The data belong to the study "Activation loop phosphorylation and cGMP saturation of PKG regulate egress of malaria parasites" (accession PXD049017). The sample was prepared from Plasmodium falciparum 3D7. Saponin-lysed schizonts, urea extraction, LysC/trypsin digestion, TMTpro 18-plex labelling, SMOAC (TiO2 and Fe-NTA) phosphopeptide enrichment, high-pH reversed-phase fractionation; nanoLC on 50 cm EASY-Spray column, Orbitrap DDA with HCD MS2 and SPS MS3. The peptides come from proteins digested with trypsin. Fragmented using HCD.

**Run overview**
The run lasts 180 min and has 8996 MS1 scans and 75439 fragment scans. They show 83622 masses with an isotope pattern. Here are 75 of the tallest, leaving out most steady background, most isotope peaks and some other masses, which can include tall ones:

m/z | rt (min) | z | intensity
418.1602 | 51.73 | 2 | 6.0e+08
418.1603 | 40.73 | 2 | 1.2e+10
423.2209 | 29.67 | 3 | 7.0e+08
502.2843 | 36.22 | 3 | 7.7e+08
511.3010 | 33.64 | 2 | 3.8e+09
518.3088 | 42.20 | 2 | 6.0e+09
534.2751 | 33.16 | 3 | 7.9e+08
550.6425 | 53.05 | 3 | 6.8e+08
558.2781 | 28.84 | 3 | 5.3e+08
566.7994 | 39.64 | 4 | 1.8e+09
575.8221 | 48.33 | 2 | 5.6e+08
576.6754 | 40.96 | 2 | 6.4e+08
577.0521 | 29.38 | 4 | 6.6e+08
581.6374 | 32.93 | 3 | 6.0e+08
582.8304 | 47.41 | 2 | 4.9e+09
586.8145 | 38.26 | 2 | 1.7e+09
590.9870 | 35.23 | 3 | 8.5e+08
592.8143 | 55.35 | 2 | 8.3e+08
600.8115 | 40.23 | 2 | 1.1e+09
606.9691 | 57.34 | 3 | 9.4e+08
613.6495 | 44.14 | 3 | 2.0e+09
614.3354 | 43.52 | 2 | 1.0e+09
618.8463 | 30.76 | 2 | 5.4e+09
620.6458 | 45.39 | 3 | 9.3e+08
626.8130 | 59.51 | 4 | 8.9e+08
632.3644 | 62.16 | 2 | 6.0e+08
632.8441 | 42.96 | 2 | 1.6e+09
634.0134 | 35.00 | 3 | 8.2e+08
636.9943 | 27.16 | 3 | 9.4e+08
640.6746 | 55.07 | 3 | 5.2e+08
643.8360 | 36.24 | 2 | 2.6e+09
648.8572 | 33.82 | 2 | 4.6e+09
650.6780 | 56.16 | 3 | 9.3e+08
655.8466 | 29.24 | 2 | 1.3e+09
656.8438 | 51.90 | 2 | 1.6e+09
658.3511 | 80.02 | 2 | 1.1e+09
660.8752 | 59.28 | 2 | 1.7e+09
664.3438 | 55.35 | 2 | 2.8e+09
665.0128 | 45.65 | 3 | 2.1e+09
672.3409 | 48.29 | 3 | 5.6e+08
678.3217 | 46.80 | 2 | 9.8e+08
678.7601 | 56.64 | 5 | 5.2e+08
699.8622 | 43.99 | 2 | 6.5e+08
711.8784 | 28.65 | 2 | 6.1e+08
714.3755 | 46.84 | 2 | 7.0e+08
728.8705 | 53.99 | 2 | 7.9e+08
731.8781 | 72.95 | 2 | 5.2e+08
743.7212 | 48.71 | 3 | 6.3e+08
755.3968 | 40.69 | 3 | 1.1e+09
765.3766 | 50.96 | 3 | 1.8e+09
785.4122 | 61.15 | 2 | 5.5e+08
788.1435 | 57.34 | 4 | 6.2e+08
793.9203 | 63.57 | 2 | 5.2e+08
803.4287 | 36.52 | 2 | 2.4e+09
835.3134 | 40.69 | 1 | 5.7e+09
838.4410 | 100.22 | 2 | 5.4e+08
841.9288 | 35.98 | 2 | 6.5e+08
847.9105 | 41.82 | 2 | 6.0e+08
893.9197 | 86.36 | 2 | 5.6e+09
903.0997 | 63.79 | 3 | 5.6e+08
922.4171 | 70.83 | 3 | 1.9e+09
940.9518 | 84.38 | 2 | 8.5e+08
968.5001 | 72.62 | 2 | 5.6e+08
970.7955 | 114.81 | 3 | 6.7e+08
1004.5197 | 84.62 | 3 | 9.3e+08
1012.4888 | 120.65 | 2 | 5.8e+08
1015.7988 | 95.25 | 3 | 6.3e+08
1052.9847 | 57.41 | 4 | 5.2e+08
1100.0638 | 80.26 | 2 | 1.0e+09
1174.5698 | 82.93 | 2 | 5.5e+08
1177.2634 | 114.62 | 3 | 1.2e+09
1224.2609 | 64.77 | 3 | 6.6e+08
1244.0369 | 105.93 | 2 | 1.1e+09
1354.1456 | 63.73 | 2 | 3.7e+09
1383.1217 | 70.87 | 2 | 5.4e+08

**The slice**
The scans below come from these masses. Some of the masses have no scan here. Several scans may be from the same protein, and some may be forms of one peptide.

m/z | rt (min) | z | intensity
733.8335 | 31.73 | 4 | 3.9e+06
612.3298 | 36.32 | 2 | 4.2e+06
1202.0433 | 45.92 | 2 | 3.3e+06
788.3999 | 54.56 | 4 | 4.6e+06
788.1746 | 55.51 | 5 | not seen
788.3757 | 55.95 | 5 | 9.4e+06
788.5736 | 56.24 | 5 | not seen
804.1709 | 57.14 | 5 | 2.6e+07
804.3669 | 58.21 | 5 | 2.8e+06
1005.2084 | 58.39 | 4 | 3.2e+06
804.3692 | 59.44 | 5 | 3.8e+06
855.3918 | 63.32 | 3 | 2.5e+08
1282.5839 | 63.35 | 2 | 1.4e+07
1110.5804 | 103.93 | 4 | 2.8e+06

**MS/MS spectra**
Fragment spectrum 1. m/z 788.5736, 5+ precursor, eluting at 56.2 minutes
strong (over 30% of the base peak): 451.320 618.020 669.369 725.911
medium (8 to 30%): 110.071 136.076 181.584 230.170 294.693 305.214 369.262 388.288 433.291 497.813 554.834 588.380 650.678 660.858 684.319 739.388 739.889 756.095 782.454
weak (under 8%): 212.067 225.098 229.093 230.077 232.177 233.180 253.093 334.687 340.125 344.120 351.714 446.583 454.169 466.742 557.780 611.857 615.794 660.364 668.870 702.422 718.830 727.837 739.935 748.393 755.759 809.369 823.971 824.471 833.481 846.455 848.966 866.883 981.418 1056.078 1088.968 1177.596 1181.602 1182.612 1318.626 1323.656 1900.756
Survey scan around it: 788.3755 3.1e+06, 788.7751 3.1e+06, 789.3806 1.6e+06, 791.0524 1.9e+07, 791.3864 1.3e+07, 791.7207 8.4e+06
Peak annotations:
imm H: 110.071
imm Y: 136.076
int. SH: 225.098
int. NN: 229.093
int. ND: 230.077
int. HD: 253.093
y2++: 294.693
cleaved tag: 305.214
int. SHD: 340.125
int. NND: 344.120
y3++: 351.714
b1++: 369.262
b2++: 433.291
y1: 451.320
int. SHDN: 454.169
y5++: 466.742
b3++: 497.813
b4++: 554.834
y2: 588.380
b5++: 611.857
y8-H2O++: 615.794
b6-H2O++: 660.364
b6-NH3++: 660.858
b6++: 669.369
y9-H2O++: 684.319
y3: 702.422
b7++: 725.911
y10-H2O++: 727.837
b8++: 782.454
y11-H2O++: 809.369
b9-H3PO4++: 823.971
b9-H3PO4++ M+1: 824.471
y12-H2O++: 866.883
y14-NH3++: 981.418
y16-NH3++: 1088.968
Sequence: [TMTpro]-K[TMTpro]QENNDILT[Phospho]TNNNDYSHDNSN[Deamidated]DNHK[TMTpro] via the M+1 peak
Conf.: very low
Competing matches: [TMTpro]-K[TMTpro]QENNDILT[Phospho]TNNN[Deamidated]DYSHDNSNDNHK[TMTpro] via the M+1 peak - very low; [TMTpro]-K[TMTpro]QENNDILT[Phospho]TNN[Deamidated]NDYSHDNSNDNHK[TMTpro] via the M+1 peak - very low; [TMTpro]-K[TMTpro]QENNDILT[Phospho]TN[Deamidated]NNDYSHDNSNDNHK[TMTpro] via the M+1 peak - very low
From: Phosphoglycerate mutase (PF3D7_1409600, Q8ILZ9), if the peptide is right

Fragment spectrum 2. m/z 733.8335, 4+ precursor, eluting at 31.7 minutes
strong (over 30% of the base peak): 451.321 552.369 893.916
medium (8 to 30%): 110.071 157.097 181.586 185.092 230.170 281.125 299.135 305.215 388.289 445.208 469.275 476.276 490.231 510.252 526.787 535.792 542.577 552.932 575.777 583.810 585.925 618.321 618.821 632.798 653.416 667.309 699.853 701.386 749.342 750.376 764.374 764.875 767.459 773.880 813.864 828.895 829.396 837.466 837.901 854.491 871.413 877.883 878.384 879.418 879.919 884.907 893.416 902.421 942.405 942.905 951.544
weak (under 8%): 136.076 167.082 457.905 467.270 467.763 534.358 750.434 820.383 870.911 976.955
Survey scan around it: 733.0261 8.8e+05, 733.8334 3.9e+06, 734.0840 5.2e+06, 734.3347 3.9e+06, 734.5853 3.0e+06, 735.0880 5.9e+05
Peak annotations:
imm H: 110.071
imm Y: 136.076
int. PS-CO: 157.097
int. PS-H2O: 167.082
int. PS: 185.092
int. PSN-H2O: 281.125
int. PSN: 299.135
cleaved tag: 305.215
y1: 451.321
y6-H2O++: 467.270
y6-NH3++: 467.763
b5-H3PO4++: 469.275
y6++: 476.276
b6-H3PO4++: 526.787
y2-H2O: 534.358
y2: 552.369
b6++: 575.777
b7-H3PO4++: 583.810
b7++: 632.798
y3: 653.416
b8-H3PO4++: 667.309
y4-NH3: 750.434
y4: 767.459
y5-NH3: 837.466
y5: 854.491
b11-H3PO4++: 877.883
b11-H3PO4++ M+1: 878.384
b12-H3PO4++: 942.405
b12-H3PO4++ M+1: 942.905
y6: 951.544
Sequence: [TMTpro]-HRRNS[Phospho]DNS[Phospho]YEEEPSNTTK[TMTpro]
Conf.: high
From: Phosphoglycerate mutase (PF3D7_1409600, Q8ILZ9)

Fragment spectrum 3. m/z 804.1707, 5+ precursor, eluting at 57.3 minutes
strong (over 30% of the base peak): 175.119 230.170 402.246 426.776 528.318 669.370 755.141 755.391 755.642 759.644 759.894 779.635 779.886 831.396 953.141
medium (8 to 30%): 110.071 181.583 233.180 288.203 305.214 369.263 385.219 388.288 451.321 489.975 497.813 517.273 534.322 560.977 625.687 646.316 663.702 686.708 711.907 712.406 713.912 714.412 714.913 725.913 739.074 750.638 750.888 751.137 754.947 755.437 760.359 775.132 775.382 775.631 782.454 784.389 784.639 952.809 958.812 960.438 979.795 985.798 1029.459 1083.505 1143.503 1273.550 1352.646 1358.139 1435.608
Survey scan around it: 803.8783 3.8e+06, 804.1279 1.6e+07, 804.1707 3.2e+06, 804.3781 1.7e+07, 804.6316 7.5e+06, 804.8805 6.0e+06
Peak annotations:
imm H: 110.071
cleaved tag: 305.214
b1++: 369.263
y1: 451.321
b3++: 497.813
b6++: 669.370
b7++: 725.913
b8++: 782.454
b20+++: 1029.459
Sequence: [TMTpro]-K[TMTpro]QENNDILTT[Phospho]NNNDYS[Phospho]HDNSNDNHK[TMTpro]
Conf.: very low
Competing matches: [TMTpro]-K[TMTpro]QENNDILTTNNNDYS[Phospho]HDNS[Phospho]NDNHK[TMTpro] - very low; [TMTpro]-K[TMTpro]QENNDILT[Phospho]TNNNDYS[Phospho]HDNSNDNHK[TMTpro] - very low; [TMTpro]-K[TMTpro]QENNDILTTNNNDY[Phospho]S[Phospho]HDNSNDNHK[TMTpro] - very low
From: Phosphoglycerate mutase (PF3D7_1409600, Q8ILZ9), if the peptide is right

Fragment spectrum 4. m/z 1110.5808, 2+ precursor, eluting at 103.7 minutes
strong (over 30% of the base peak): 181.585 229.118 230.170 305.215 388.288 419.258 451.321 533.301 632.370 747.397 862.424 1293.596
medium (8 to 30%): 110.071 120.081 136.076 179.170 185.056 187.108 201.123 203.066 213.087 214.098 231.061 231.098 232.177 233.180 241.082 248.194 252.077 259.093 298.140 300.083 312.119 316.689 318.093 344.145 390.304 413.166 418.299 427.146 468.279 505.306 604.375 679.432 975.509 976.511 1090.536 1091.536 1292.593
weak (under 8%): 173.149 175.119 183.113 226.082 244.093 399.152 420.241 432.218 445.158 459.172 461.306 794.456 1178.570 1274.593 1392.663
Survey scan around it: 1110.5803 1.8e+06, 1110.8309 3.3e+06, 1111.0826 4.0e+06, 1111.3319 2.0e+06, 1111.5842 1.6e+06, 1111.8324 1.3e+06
Peak annotations: none
Sequence: unassigned

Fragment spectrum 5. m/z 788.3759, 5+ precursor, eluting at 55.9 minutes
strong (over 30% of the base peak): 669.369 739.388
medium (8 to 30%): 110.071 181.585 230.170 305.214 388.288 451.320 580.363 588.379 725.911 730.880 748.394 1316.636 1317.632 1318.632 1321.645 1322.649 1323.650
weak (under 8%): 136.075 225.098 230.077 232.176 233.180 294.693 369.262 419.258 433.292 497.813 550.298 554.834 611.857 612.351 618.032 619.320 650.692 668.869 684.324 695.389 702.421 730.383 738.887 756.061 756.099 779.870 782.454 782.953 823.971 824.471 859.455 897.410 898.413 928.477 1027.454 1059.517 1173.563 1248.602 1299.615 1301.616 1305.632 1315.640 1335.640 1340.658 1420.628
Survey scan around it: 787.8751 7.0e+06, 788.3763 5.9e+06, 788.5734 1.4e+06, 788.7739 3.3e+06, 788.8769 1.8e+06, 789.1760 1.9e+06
Peak annotations:
imm H: 110.071
imm Y: 136.075
y2++: 294.693
cleaved tag: 305.214
b1++: 369.262
b2++: 433.292
y1: 451.320
b3++: 497.813
b4++: 554.834
y2: 588.379
b5++: 611.857
b6++: 669.369
y9-NH3++: 684.324
y3: 702.421
b7++: 725.911
b8++: 782.454
b8++ M+1: 782.953
b9-H2O++: 823.971
b9-NH3++: 824.471
Sequence: [TMTpro]-K[TMTpro]QENNDILTTNNNDY[Phospho]SHDNSNDNHK[TMTpro] via the M+1 peak
Conf.: low
Competing matches: [TMTpro]-K[TMTpro]QENNDILT[Phospho]TNNNDYSHDNSNDNHK[TMTpro] via the M+1 peak - very low; [TMTpro]-K[TMTpro]QENNDILTTNNNDYS[Phospho]HDNSNDNHK[TMTpro] via the M+1 peak - very low; [TMTpro]-K[TMTpro]QENNDILTTNNNDYSHDNS[Phospho]NDNHK[TMTpro] via the M+1 peak - very low
From: Phosphoglycerate mutase (PF3D7_1409600, Q8ILZ9), if the peptide is right

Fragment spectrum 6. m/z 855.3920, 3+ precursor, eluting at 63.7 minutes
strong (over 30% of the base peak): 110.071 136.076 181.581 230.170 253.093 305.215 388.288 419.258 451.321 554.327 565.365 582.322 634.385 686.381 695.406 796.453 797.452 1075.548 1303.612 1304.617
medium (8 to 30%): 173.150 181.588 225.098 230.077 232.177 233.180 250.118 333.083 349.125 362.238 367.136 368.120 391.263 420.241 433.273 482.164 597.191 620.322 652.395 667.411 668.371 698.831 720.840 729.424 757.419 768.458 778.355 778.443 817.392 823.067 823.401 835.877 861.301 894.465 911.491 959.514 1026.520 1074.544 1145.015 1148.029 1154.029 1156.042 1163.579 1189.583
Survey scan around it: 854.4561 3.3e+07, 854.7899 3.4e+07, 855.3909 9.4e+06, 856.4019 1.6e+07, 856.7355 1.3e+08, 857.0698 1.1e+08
Peak annotations:
imm H: 110.071
imm Y: 136.076
int. DH-CO: 225.098
int. DN: 230.077
int. DH: 253.093
cleaved tag: 305.215
int. NDH: 367.136
int. DHD: 368.120
a1: 391.263
b1: 419.258
y1: 451.321
int. DNDH: 482.164
a2: 554.327
y2: 565.365
b2: 582.322
y3-H3PO4: 634.385
a3: 667.411
b3: 695.406
b9++: 720.840
a4: 768.458
b10++: 778.355
b4-H2O: 778.443
b4: 796.453
y4-H3PO4: 797.452
y11-H3PO4++: 835.877
y5-H3PO4: 911.491
b5: 959.514
y6-H3PO4: 1026.520
b6: 1074.544
b6 M+1: 1075.548
y7-H3PO4: 1163.579
b8: 1303.612
b8 M+1: 1304.617
Sequence: [TMTpro]-NYITYDNDHDNYS[Phospho]NK[TMTpro]
Conf.: very high
From: Phosphoglycerate mutase (PF3D7_1409600, Q8ILZ9)

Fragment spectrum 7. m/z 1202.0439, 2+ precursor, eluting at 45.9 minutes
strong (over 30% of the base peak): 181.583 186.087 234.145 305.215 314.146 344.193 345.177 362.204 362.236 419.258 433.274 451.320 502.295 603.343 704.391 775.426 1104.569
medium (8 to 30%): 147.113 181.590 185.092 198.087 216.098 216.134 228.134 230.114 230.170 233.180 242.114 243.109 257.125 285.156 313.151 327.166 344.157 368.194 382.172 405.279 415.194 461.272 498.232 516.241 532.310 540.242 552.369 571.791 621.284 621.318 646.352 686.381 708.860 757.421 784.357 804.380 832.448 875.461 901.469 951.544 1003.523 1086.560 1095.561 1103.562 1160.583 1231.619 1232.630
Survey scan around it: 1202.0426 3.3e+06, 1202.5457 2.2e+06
Peak annotations:
cleaved tag: 305.215
b1: 419.258
y1: 451.320
y2: 552.369
b3: 621.318
b5-H3PO4: 804.380
y6: 951.544
Sequence: [TMTpro]-NSDNS[Phospho]YEEEPSNTTK[TMTpro]
Conf.: low
Competing matches: [TMTpro]-NSDNSY[Phospho]EEEPSNTTK[TMTpro] - very low
From: Phosphoglycerate mutase (PF3D7_1409600, Q8ILZ9), if the peptide is right

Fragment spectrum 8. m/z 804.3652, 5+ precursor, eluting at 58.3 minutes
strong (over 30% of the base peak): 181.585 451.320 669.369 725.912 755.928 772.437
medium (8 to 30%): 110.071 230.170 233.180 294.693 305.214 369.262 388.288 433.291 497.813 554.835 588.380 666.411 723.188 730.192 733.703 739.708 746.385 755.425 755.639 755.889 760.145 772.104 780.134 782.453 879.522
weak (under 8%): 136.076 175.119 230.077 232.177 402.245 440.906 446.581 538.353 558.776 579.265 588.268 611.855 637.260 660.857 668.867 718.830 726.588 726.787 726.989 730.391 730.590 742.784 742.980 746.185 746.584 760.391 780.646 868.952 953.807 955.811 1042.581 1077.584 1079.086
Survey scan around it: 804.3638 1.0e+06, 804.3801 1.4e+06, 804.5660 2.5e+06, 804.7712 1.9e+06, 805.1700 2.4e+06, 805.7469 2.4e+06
Peak annotations:
imm H: 110.071
imm Y: 136.076
y2++: 294.693
cleaved tag: 305.214
b1++: 369.262
b2++: 433.291
y1: 451.320
b3++: 497.813
b4++: 554.835
y2: 588.380
b5++: 611.855
b6-NH3++: 660.857
b6++: 669.369
b7++: 725.912
b8++: 782.453
Sequence: [TMTpro]-K[TMTpro]QENNDILTTNNNDY[Phospho]S[Phospho]HDNSNDNHK[TMTpro] via the M+1 peak
Conf.: very low
Competing matches: [TMTpro]-K[TMTpro]QENNDILTT[Phospho]NNNDYS[Phospho]HDNSNDNHK[TMTpro] via the M+1 peak - very low; [TMTpro]-K[TMTpro]QENNDILT[Phospho]TNNN[Deamidated]DYSHDNS[Phospho]NDNHK[TMTpro] - very low; [TMTpro]-K[TMTpro]QENNDILT[Phospho]TNNNDYSHDNS[Phospho]NDN[Deamidated]HK[TMTpro] - very low
From: Phosphoglycerate mutase (PF3D7_1409600, Q8ILZ9), if the peptide is right

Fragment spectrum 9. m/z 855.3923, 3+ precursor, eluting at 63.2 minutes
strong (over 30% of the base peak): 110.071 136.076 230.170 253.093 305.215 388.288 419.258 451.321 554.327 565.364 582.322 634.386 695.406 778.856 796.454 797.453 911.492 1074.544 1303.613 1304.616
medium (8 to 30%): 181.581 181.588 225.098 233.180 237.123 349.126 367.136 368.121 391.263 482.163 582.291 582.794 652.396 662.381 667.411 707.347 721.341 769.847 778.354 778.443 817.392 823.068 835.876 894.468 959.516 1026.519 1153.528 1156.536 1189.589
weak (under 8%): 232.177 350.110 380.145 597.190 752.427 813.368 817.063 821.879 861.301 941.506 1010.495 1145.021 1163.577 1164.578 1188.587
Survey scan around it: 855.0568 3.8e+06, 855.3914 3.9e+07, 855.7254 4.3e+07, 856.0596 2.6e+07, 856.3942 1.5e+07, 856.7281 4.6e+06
The same precursor as scan 6. The peaks in common include that scan's b3, b4, b5, b6, b8, b10++, y1 and y2.
Peak annotations:
imm H: 110.071
imm Y: 136.076
int. DH-CO: 225.098
int. DH: 253.093
cleaved tag: 305.215
int. NDH: 367.136
int. DHD: 368.121
int. TYD: 380.145
a1: 391.263
b1: 419.258
y1: 451.321
int. DNDH: 482.163
a2: 554.327
y2: 565.364
y7-H3PO4++: 582.291
b2: 582.322
y7-H3PO4++ M+1: 582.794
y3-H3PO4: 634.386
a3: 667.411
b3: 695.406
b10-NH3++: 769.847
b10++: 778.354
b4-H2O: 778.443
b10++ M+1: 778.856
b4: 796.454
y4-H3PO4: 797.453
y11-H3PO4++: 835.876
y5-H3PO4: 911.492
b5-H2O: 941.506
b5: 959.516
y6-H3PO4: 1026.519
b6: 1074.544
y7-H3PO4: 1163.577
y7-H3PO4 M+1: 1164.578
b7: 1188.587
b7 M+1: 1189.589
b8: 1303.613
b8 M+1: 1304.616
Sequence: [TMTpro]-NYITYDNDHDNYS[Phospho]NK[TMTpro]
Conf.: very high
From: Phosphoglycerate mutase (PF3D7_1409600, Q8ILZ9)

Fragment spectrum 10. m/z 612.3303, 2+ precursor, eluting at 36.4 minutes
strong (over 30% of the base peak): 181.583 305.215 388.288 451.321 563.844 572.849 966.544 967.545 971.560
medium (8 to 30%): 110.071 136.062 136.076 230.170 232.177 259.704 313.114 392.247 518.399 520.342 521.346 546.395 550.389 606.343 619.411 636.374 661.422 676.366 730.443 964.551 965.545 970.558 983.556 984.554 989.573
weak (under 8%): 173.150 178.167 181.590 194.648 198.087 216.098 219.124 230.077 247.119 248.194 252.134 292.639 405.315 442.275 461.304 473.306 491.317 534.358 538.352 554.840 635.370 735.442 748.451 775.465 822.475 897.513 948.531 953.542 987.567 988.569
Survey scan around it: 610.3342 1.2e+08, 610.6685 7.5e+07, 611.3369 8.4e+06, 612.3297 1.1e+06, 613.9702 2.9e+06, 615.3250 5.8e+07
Peak annotations: none
Sequence: no confident match

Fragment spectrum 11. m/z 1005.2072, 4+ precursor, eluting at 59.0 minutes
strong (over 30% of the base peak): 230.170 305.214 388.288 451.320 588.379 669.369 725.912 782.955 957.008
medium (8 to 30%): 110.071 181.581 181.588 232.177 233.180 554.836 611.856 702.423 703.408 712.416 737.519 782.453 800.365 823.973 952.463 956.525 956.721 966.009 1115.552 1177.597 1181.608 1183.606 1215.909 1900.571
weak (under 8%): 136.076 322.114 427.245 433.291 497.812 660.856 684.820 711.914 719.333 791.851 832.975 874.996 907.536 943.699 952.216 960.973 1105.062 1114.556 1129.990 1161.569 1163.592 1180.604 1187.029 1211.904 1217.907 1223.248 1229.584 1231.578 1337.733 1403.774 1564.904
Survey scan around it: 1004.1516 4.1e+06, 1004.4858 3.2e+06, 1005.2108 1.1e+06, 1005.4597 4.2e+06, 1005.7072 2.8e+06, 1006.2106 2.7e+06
Peak annotations:
imm H: 110.071
imm Y: 136.076
cleaved tag: 305.214
b2++: 433.291
y1: 451.320
b3++: 497.812
b4++: 554.836
y2: 588.379
b5++: 611.856
b6-NH3++: 660.856
b6++: 669.369
y3: 702.423
b7++: 725.912
b1: 737.519
b8++: 782.453
b8++ M+1: 782.955
b9-H2O++: 823.973
b9++: 832.975
b10-NH3++: 874.996
y7-H3PO4: 1114.556
y7-H3PO4 M+1: 1115.552
y8-H3PO4: 1229.584
b6: 1337.733
Sequence: [TMTpro]-K[TMTpro]QENNDILTTNNNDYS[Phospho]HDNS[Phospho]NDNHK[TMTpro] via the M+1 peak
Conf.: very low
Competing matches: [TMTpro]-K[TMTpro]QENNDILTTNNNDY[Phospho]SHDNS[Phospho]NDNHK[TMTpro] via the M+1 peak - very low; [TMTpro]-K[TMTpro]QENNDILTT[Phospho]NNNDYSHDNS[Phospho]NDNHK[TMTpro] via the M+1 peak - very low; [TMTpro]-K[TMTpro]QENNDILT[Phospho]TNNNDYSHDNS[Phospho]NDNHK[TMTpro] via the M+1 peak - very low
From: Phosphoglycerate mutase (PF3D7_1409600, Q8ILZ9)

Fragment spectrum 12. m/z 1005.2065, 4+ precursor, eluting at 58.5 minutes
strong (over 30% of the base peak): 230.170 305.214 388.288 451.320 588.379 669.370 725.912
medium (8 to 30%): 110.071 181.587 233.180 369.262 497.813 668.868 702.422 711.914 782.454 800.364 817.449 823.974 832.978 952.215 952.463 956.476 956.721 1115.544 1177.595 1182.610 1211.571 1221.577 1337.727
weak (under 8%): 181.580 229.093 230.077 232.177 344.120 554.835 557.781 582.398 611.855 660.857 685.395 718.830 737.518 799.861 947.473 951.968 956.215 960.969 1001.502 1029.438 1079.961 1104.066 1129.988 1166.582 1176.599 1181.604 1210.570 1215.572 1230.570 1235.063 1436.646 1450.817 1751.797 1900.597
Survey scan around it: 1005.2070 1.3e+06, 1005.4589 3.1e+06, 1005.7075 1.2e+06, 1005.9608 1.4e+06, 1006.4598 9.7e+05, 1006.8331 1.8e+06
Peak annotations:
imm H: 110.071
int. NN: 229.093
int. ND: 230.077
cleaved tag: 305.214
int. NND: 344.120
b1++: 369.262
y1: 451.320
b3++: 497.813
b4++: 554.835
y2: 588.379
b5++: 611.855
b6-NH3++: 660.857
b6++: 669.370
y3-NH3: 685.395
y3: 702.422
b7++: 725.912
b1: 737.518
b8++: 782.454
y4: 817.449
b9-H2O++: 823.974
b9++: 832.978
y6-H3PO4: 1001.502
y7-H3PO4: 1115.544
y8-H3PO4: 1230.570
b6: 1337.727
b7: 1450.817
Sequence: [TMTpro]-K[TMTpro]QENNDILTTNNNDY[Phospho]SHDNS[Phospho]N[Deamidated]DNHK[TMTpro]
Conf.: moderate
Competing matches: [TMTpro]-K[TMTpro]QENNDILTTNNNDY[Phospho]SHDN[Deamidated]S[Phospho]NDNHK[TMTpro] - very low
From: Phosphoglycerate mutase (PF3D7_1409600, Q8ILZ9)

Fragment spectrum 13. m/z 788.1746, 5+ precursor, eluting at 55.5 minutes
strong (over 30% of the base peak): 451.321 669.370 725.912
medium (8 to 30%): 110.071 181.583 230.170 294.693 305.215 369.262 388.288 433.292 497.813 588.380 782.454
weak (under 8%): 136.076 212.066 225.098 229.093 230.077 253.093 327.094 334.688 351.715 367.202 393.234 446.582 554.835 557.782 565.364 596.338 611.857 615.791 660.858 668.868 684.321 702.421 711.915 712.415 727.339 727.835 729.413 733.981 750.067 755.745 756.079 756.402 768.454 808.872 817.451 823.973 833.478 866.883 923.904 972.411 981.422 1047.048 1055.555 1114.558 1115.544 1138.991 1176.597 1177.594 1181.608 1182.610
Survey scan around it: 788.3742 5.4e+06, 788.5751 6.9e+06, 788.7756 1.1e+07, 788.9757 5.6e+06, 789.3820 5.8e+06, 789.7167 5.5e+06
Peak annotations:
imm H: 110.071
imm Y: 136.076
int. SH: 225.098
int. NN: 229.093
int. ND: 230.077
int. HD: 253.093
y2++: 294.693
cleaved tag: 305.215
y3++: 351.715
b1++: 369.262
b2++: 433.292
y1: 451.321
b3++: 497.813
b4++: 554.835
y7-H3PO4++: 557.782
y2: 588.380
b5++: 611.857
b6-NH3++: 660.858
b6++: 669.370
y3: 702.421
b7++: 725.912
y10-H3PO4++: 727.339
y10-H3PO4++ M+1: 727.835
b8++: 782.454
y11-H3PO4++: 808.872
y4: 817.451
b9-H2O++: 823.973
y7-H3PO4: 1114.558
Sequence: [TMTpro]-K[TMTpro]QENNDILTTNNNDYSHDNS[Phospho]NDNHK[TMTpro]
Conf.: moderate
Competing matches: [TMTpro]-K[TMTpro]QENNDILTTNNNDYS[Phospho]HDNSNDNHK[TMTpro] - very low
From: Phosphoglycerate mutase (PF3D7_1409600, Q8ILZ9)

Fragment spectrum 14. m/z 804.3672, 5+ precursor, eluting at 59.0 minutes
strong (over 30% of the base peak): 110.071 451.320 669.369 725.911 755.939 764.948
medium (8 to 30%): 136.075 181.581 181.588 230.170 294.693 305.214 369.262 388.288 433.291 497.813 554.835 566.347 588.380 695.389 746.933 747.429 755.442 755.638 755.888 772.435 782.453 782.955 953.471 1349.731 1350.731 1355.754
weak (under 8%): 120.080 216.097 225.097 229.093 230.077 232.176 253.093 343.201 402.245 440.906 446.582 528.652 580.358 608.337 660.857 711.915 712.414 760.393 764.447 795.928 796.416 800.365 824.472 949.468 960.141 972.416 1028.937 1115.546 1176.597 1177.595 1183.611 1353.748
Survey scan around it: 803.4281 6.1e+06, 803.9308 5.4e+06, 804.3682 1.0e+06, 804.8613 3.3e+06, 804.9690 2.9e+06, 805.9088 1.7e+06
Peak annotations:
imm H: 110.071
imm Y: 136.075
int. TN: 216.097
int. HD-CO: 225.097
int. NN: 229.093
int. ND: 230.077
int. HD: 253.093
y2++: 294.693
cleaved tag: 305.214
y3-NH3++: 343.201
b1++: 369.262
b2++: 433.291
y1: 451.320
b3++: 497.813
b4++: 554.835
y2: 588.380
b6-NH3++: 660.857
b6++: 669.369
b7++: 725.911
b8++: 782.453
b8++ M+1: 782.955
b9-NH3++: 824.472
y7-NH3: 1115.546
Sequence: [TMTpro]-K[TMTpro]QENNDILTTNNNDY[Phospho]S[Phospho]HDNSNDNHK[TMTpro] via the M+1 peak
Conf.: very low
Competing matches: [TMTpro]-K[TMTpro]QENNDILTT[Phospho]NNNDYS[Phospho]HDNSNDNHK[TMTpro] via the M+1 peak - very low; [TMTpro]-K[TMTpro]QENNDILT[Phospho]T[Phospho]NNN[Deamidated]DYSHDNSNDNHK[TMTpro] - very low; [TMTpro]-K[TMTpro]QENNDILT[Phospho]T[Phospho]N[Deamidated]NNDYSHDNSNDNHK[TMTpro] - very low
From: Phosphoglycerate mutase (PF3D7_1409600, Q8ILZ9), if the peptide is right

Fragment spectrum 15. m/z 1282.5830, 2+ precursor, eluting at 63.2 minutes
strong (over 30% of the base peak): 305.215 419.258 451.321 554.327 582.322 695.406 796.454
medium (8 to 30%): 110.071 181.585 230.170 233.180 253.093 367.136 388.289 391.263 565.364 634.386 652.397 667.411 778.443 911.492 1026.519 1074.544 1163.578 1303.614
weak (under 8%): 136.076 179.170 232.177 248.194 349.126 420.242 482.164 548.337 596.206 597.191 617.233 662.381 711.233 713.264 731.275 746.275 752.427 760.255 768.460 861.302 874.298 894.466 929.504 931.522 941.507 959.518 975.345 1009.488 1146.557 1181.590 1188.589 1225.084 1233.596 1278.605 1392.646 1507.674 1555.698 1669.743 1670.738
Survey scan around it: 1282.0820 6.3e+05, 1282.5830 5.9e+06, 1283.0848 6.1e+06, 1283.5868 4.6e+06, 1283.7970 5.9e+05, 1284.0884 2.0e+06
Same neutral mass as scan 6, at another charge and at about the same time. Recurring here: that scan's b2, b3, b4, b5, b6, b8, y1 and y2.
Peak annotations:
imm H: 110.071
imm Y: 136.076
int. DH: 253.093
cleaved tag: 305.215
int. NDH: 367.136
a1: 391.263
b1: 419.258
y1: 451.321
int. DNDH: 482.164
y2-NH3: 548.337
a2: 554.327
y2: 565.364
b2: 582.322
y3-H3PO4: 634.386
a3: 667.411
b3: 695.406
a4: 768.460
b4-H2O: 778.443
b4: 796.454
y5-H3PO4: 911.492
a5: 931.522
b5-H2O: 941.507
b5: 959.518
y6-H3PO4: 1026.519
b6: 1074.544
y7-H3PO4: 1163.578
b7: 1188.589
precursor-H3PO4++: 1233.596
y8-H3PO4: 1278.605
b8: 1303.614
y9-H3PO4: 1392.646
y10-H3PO4: 1507.674
b10: 1555.698
b11: 1669.743
y11-H3PO4: 1670.738
Sequence: [TMTpro]-NYITYDNDHDNYS[Phospho]NK[TMTpro]
Conf.: very high
From: Phosphoglycerate mutase (PF3D7_1409600, Q8ILZ9)

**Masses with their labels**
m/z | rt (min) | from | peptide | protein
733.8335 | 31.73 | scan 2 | [TMTpro]-HRRNS[Phospho]DNS[Phospho]YEEEPSNTTK[TMTpro] | Phosphoglycerate mutase (Q8ILZ9)
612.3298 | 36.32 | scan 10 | not assigned | -
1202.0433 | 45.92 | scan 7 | [TMTpro]-NSDNS[Phospho]YEEEPSNTTK[TMTpro] (only a guess) | Phosphoglycerate mutase (Q8ILZ9), if the peptide is right
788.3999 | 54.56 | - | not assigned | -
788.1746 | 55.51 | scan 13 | [TMTpro]-K[TMTpro]QENNDILTTNNNDYSHDNS[Phospho]NDNHK[TMTpro] (site uncertain) | Phosphoglycerate mutase (Q8ILZ9)
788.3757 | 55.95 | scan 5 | [TMTpro]-K[TMTpro]QENNDILTTNNNDY[Phospho]SHDNSNDNHK[TMTpro] via the M+1 peak (only a guess) | Phosphoglycerate mutase (Q8ILZ9), if the peptide is right
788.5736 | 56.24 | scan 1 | [TMTpro]-K[TMTpro]QENNDILT[Phospho]TNNNDYSHDNSN[Deamidated]DNHK[TMTpro] via the M+1 peak (only a guess) | Phosphoglycerate mutase (Q8ILZ9), if the peptide is right
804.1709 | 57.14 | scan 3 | [TMTpro]-K[TMTpro]QENNDILTT[Phospho]NNNDYS[Phospho]HDNSNDNHK[TMTpro] (only a guess) | Phosphoglycerate mutase (Q8ILZ9), if the peptide is right
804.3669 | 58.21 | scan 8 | [TMTpro]-K[TMTpro]QENNDILTTNNNDY[Phospho]S[Phospho]HDNSNDNHK[TMTpro] via the M+1 peak (only a guess) | Phosphoglycerate mutase (Q8ILZ9), if the peptide is right
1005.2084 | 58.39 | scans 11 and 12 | [TMTpro]-K[TMTpro]QENNDILTTNNNDY[Phospho]SHDNS[Phospho]N[Deamidated]DNHK[TMTpro] (uncertain) | Phosphoglycerate mutase (Q8ILZ9)
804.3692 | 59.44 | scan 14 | [TMTpro]-K[TMTpro]QENNDILTTNNNDY[Phospho]S[Phospho]HDNSNDNHK[TMTpro] via the M+1 peak (only a guess) | Phosphoglycerate mutase (Q8ILZ9), if the peptide is right
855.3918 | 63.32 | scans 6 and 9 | [TMTpro]-NYITYDNDHDNYS[Phospho]NK[TMTpro] | Phosphoglycerate mutase (Q8ILZ9)
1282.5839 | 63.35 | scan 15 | [TMTpro]-NYITYDNDHDNYS[Phospho]NK[TMTpro] | Phosphoglycerate mutase (Q8ILZ9)
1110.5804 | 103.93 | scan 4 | not assigned | -

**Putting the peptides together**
- Scans 2, 6, 9, 11, 12, 13 and 15: 3 peptides of Phosphoglycerate mutase (PF3D7_1409600, Q8ILZ9). These scans cover residues 337-361, 375-389 and 701-718 of its 768 residues. Scans 1, 3, 5, 7, 8 and 14 may belong here too.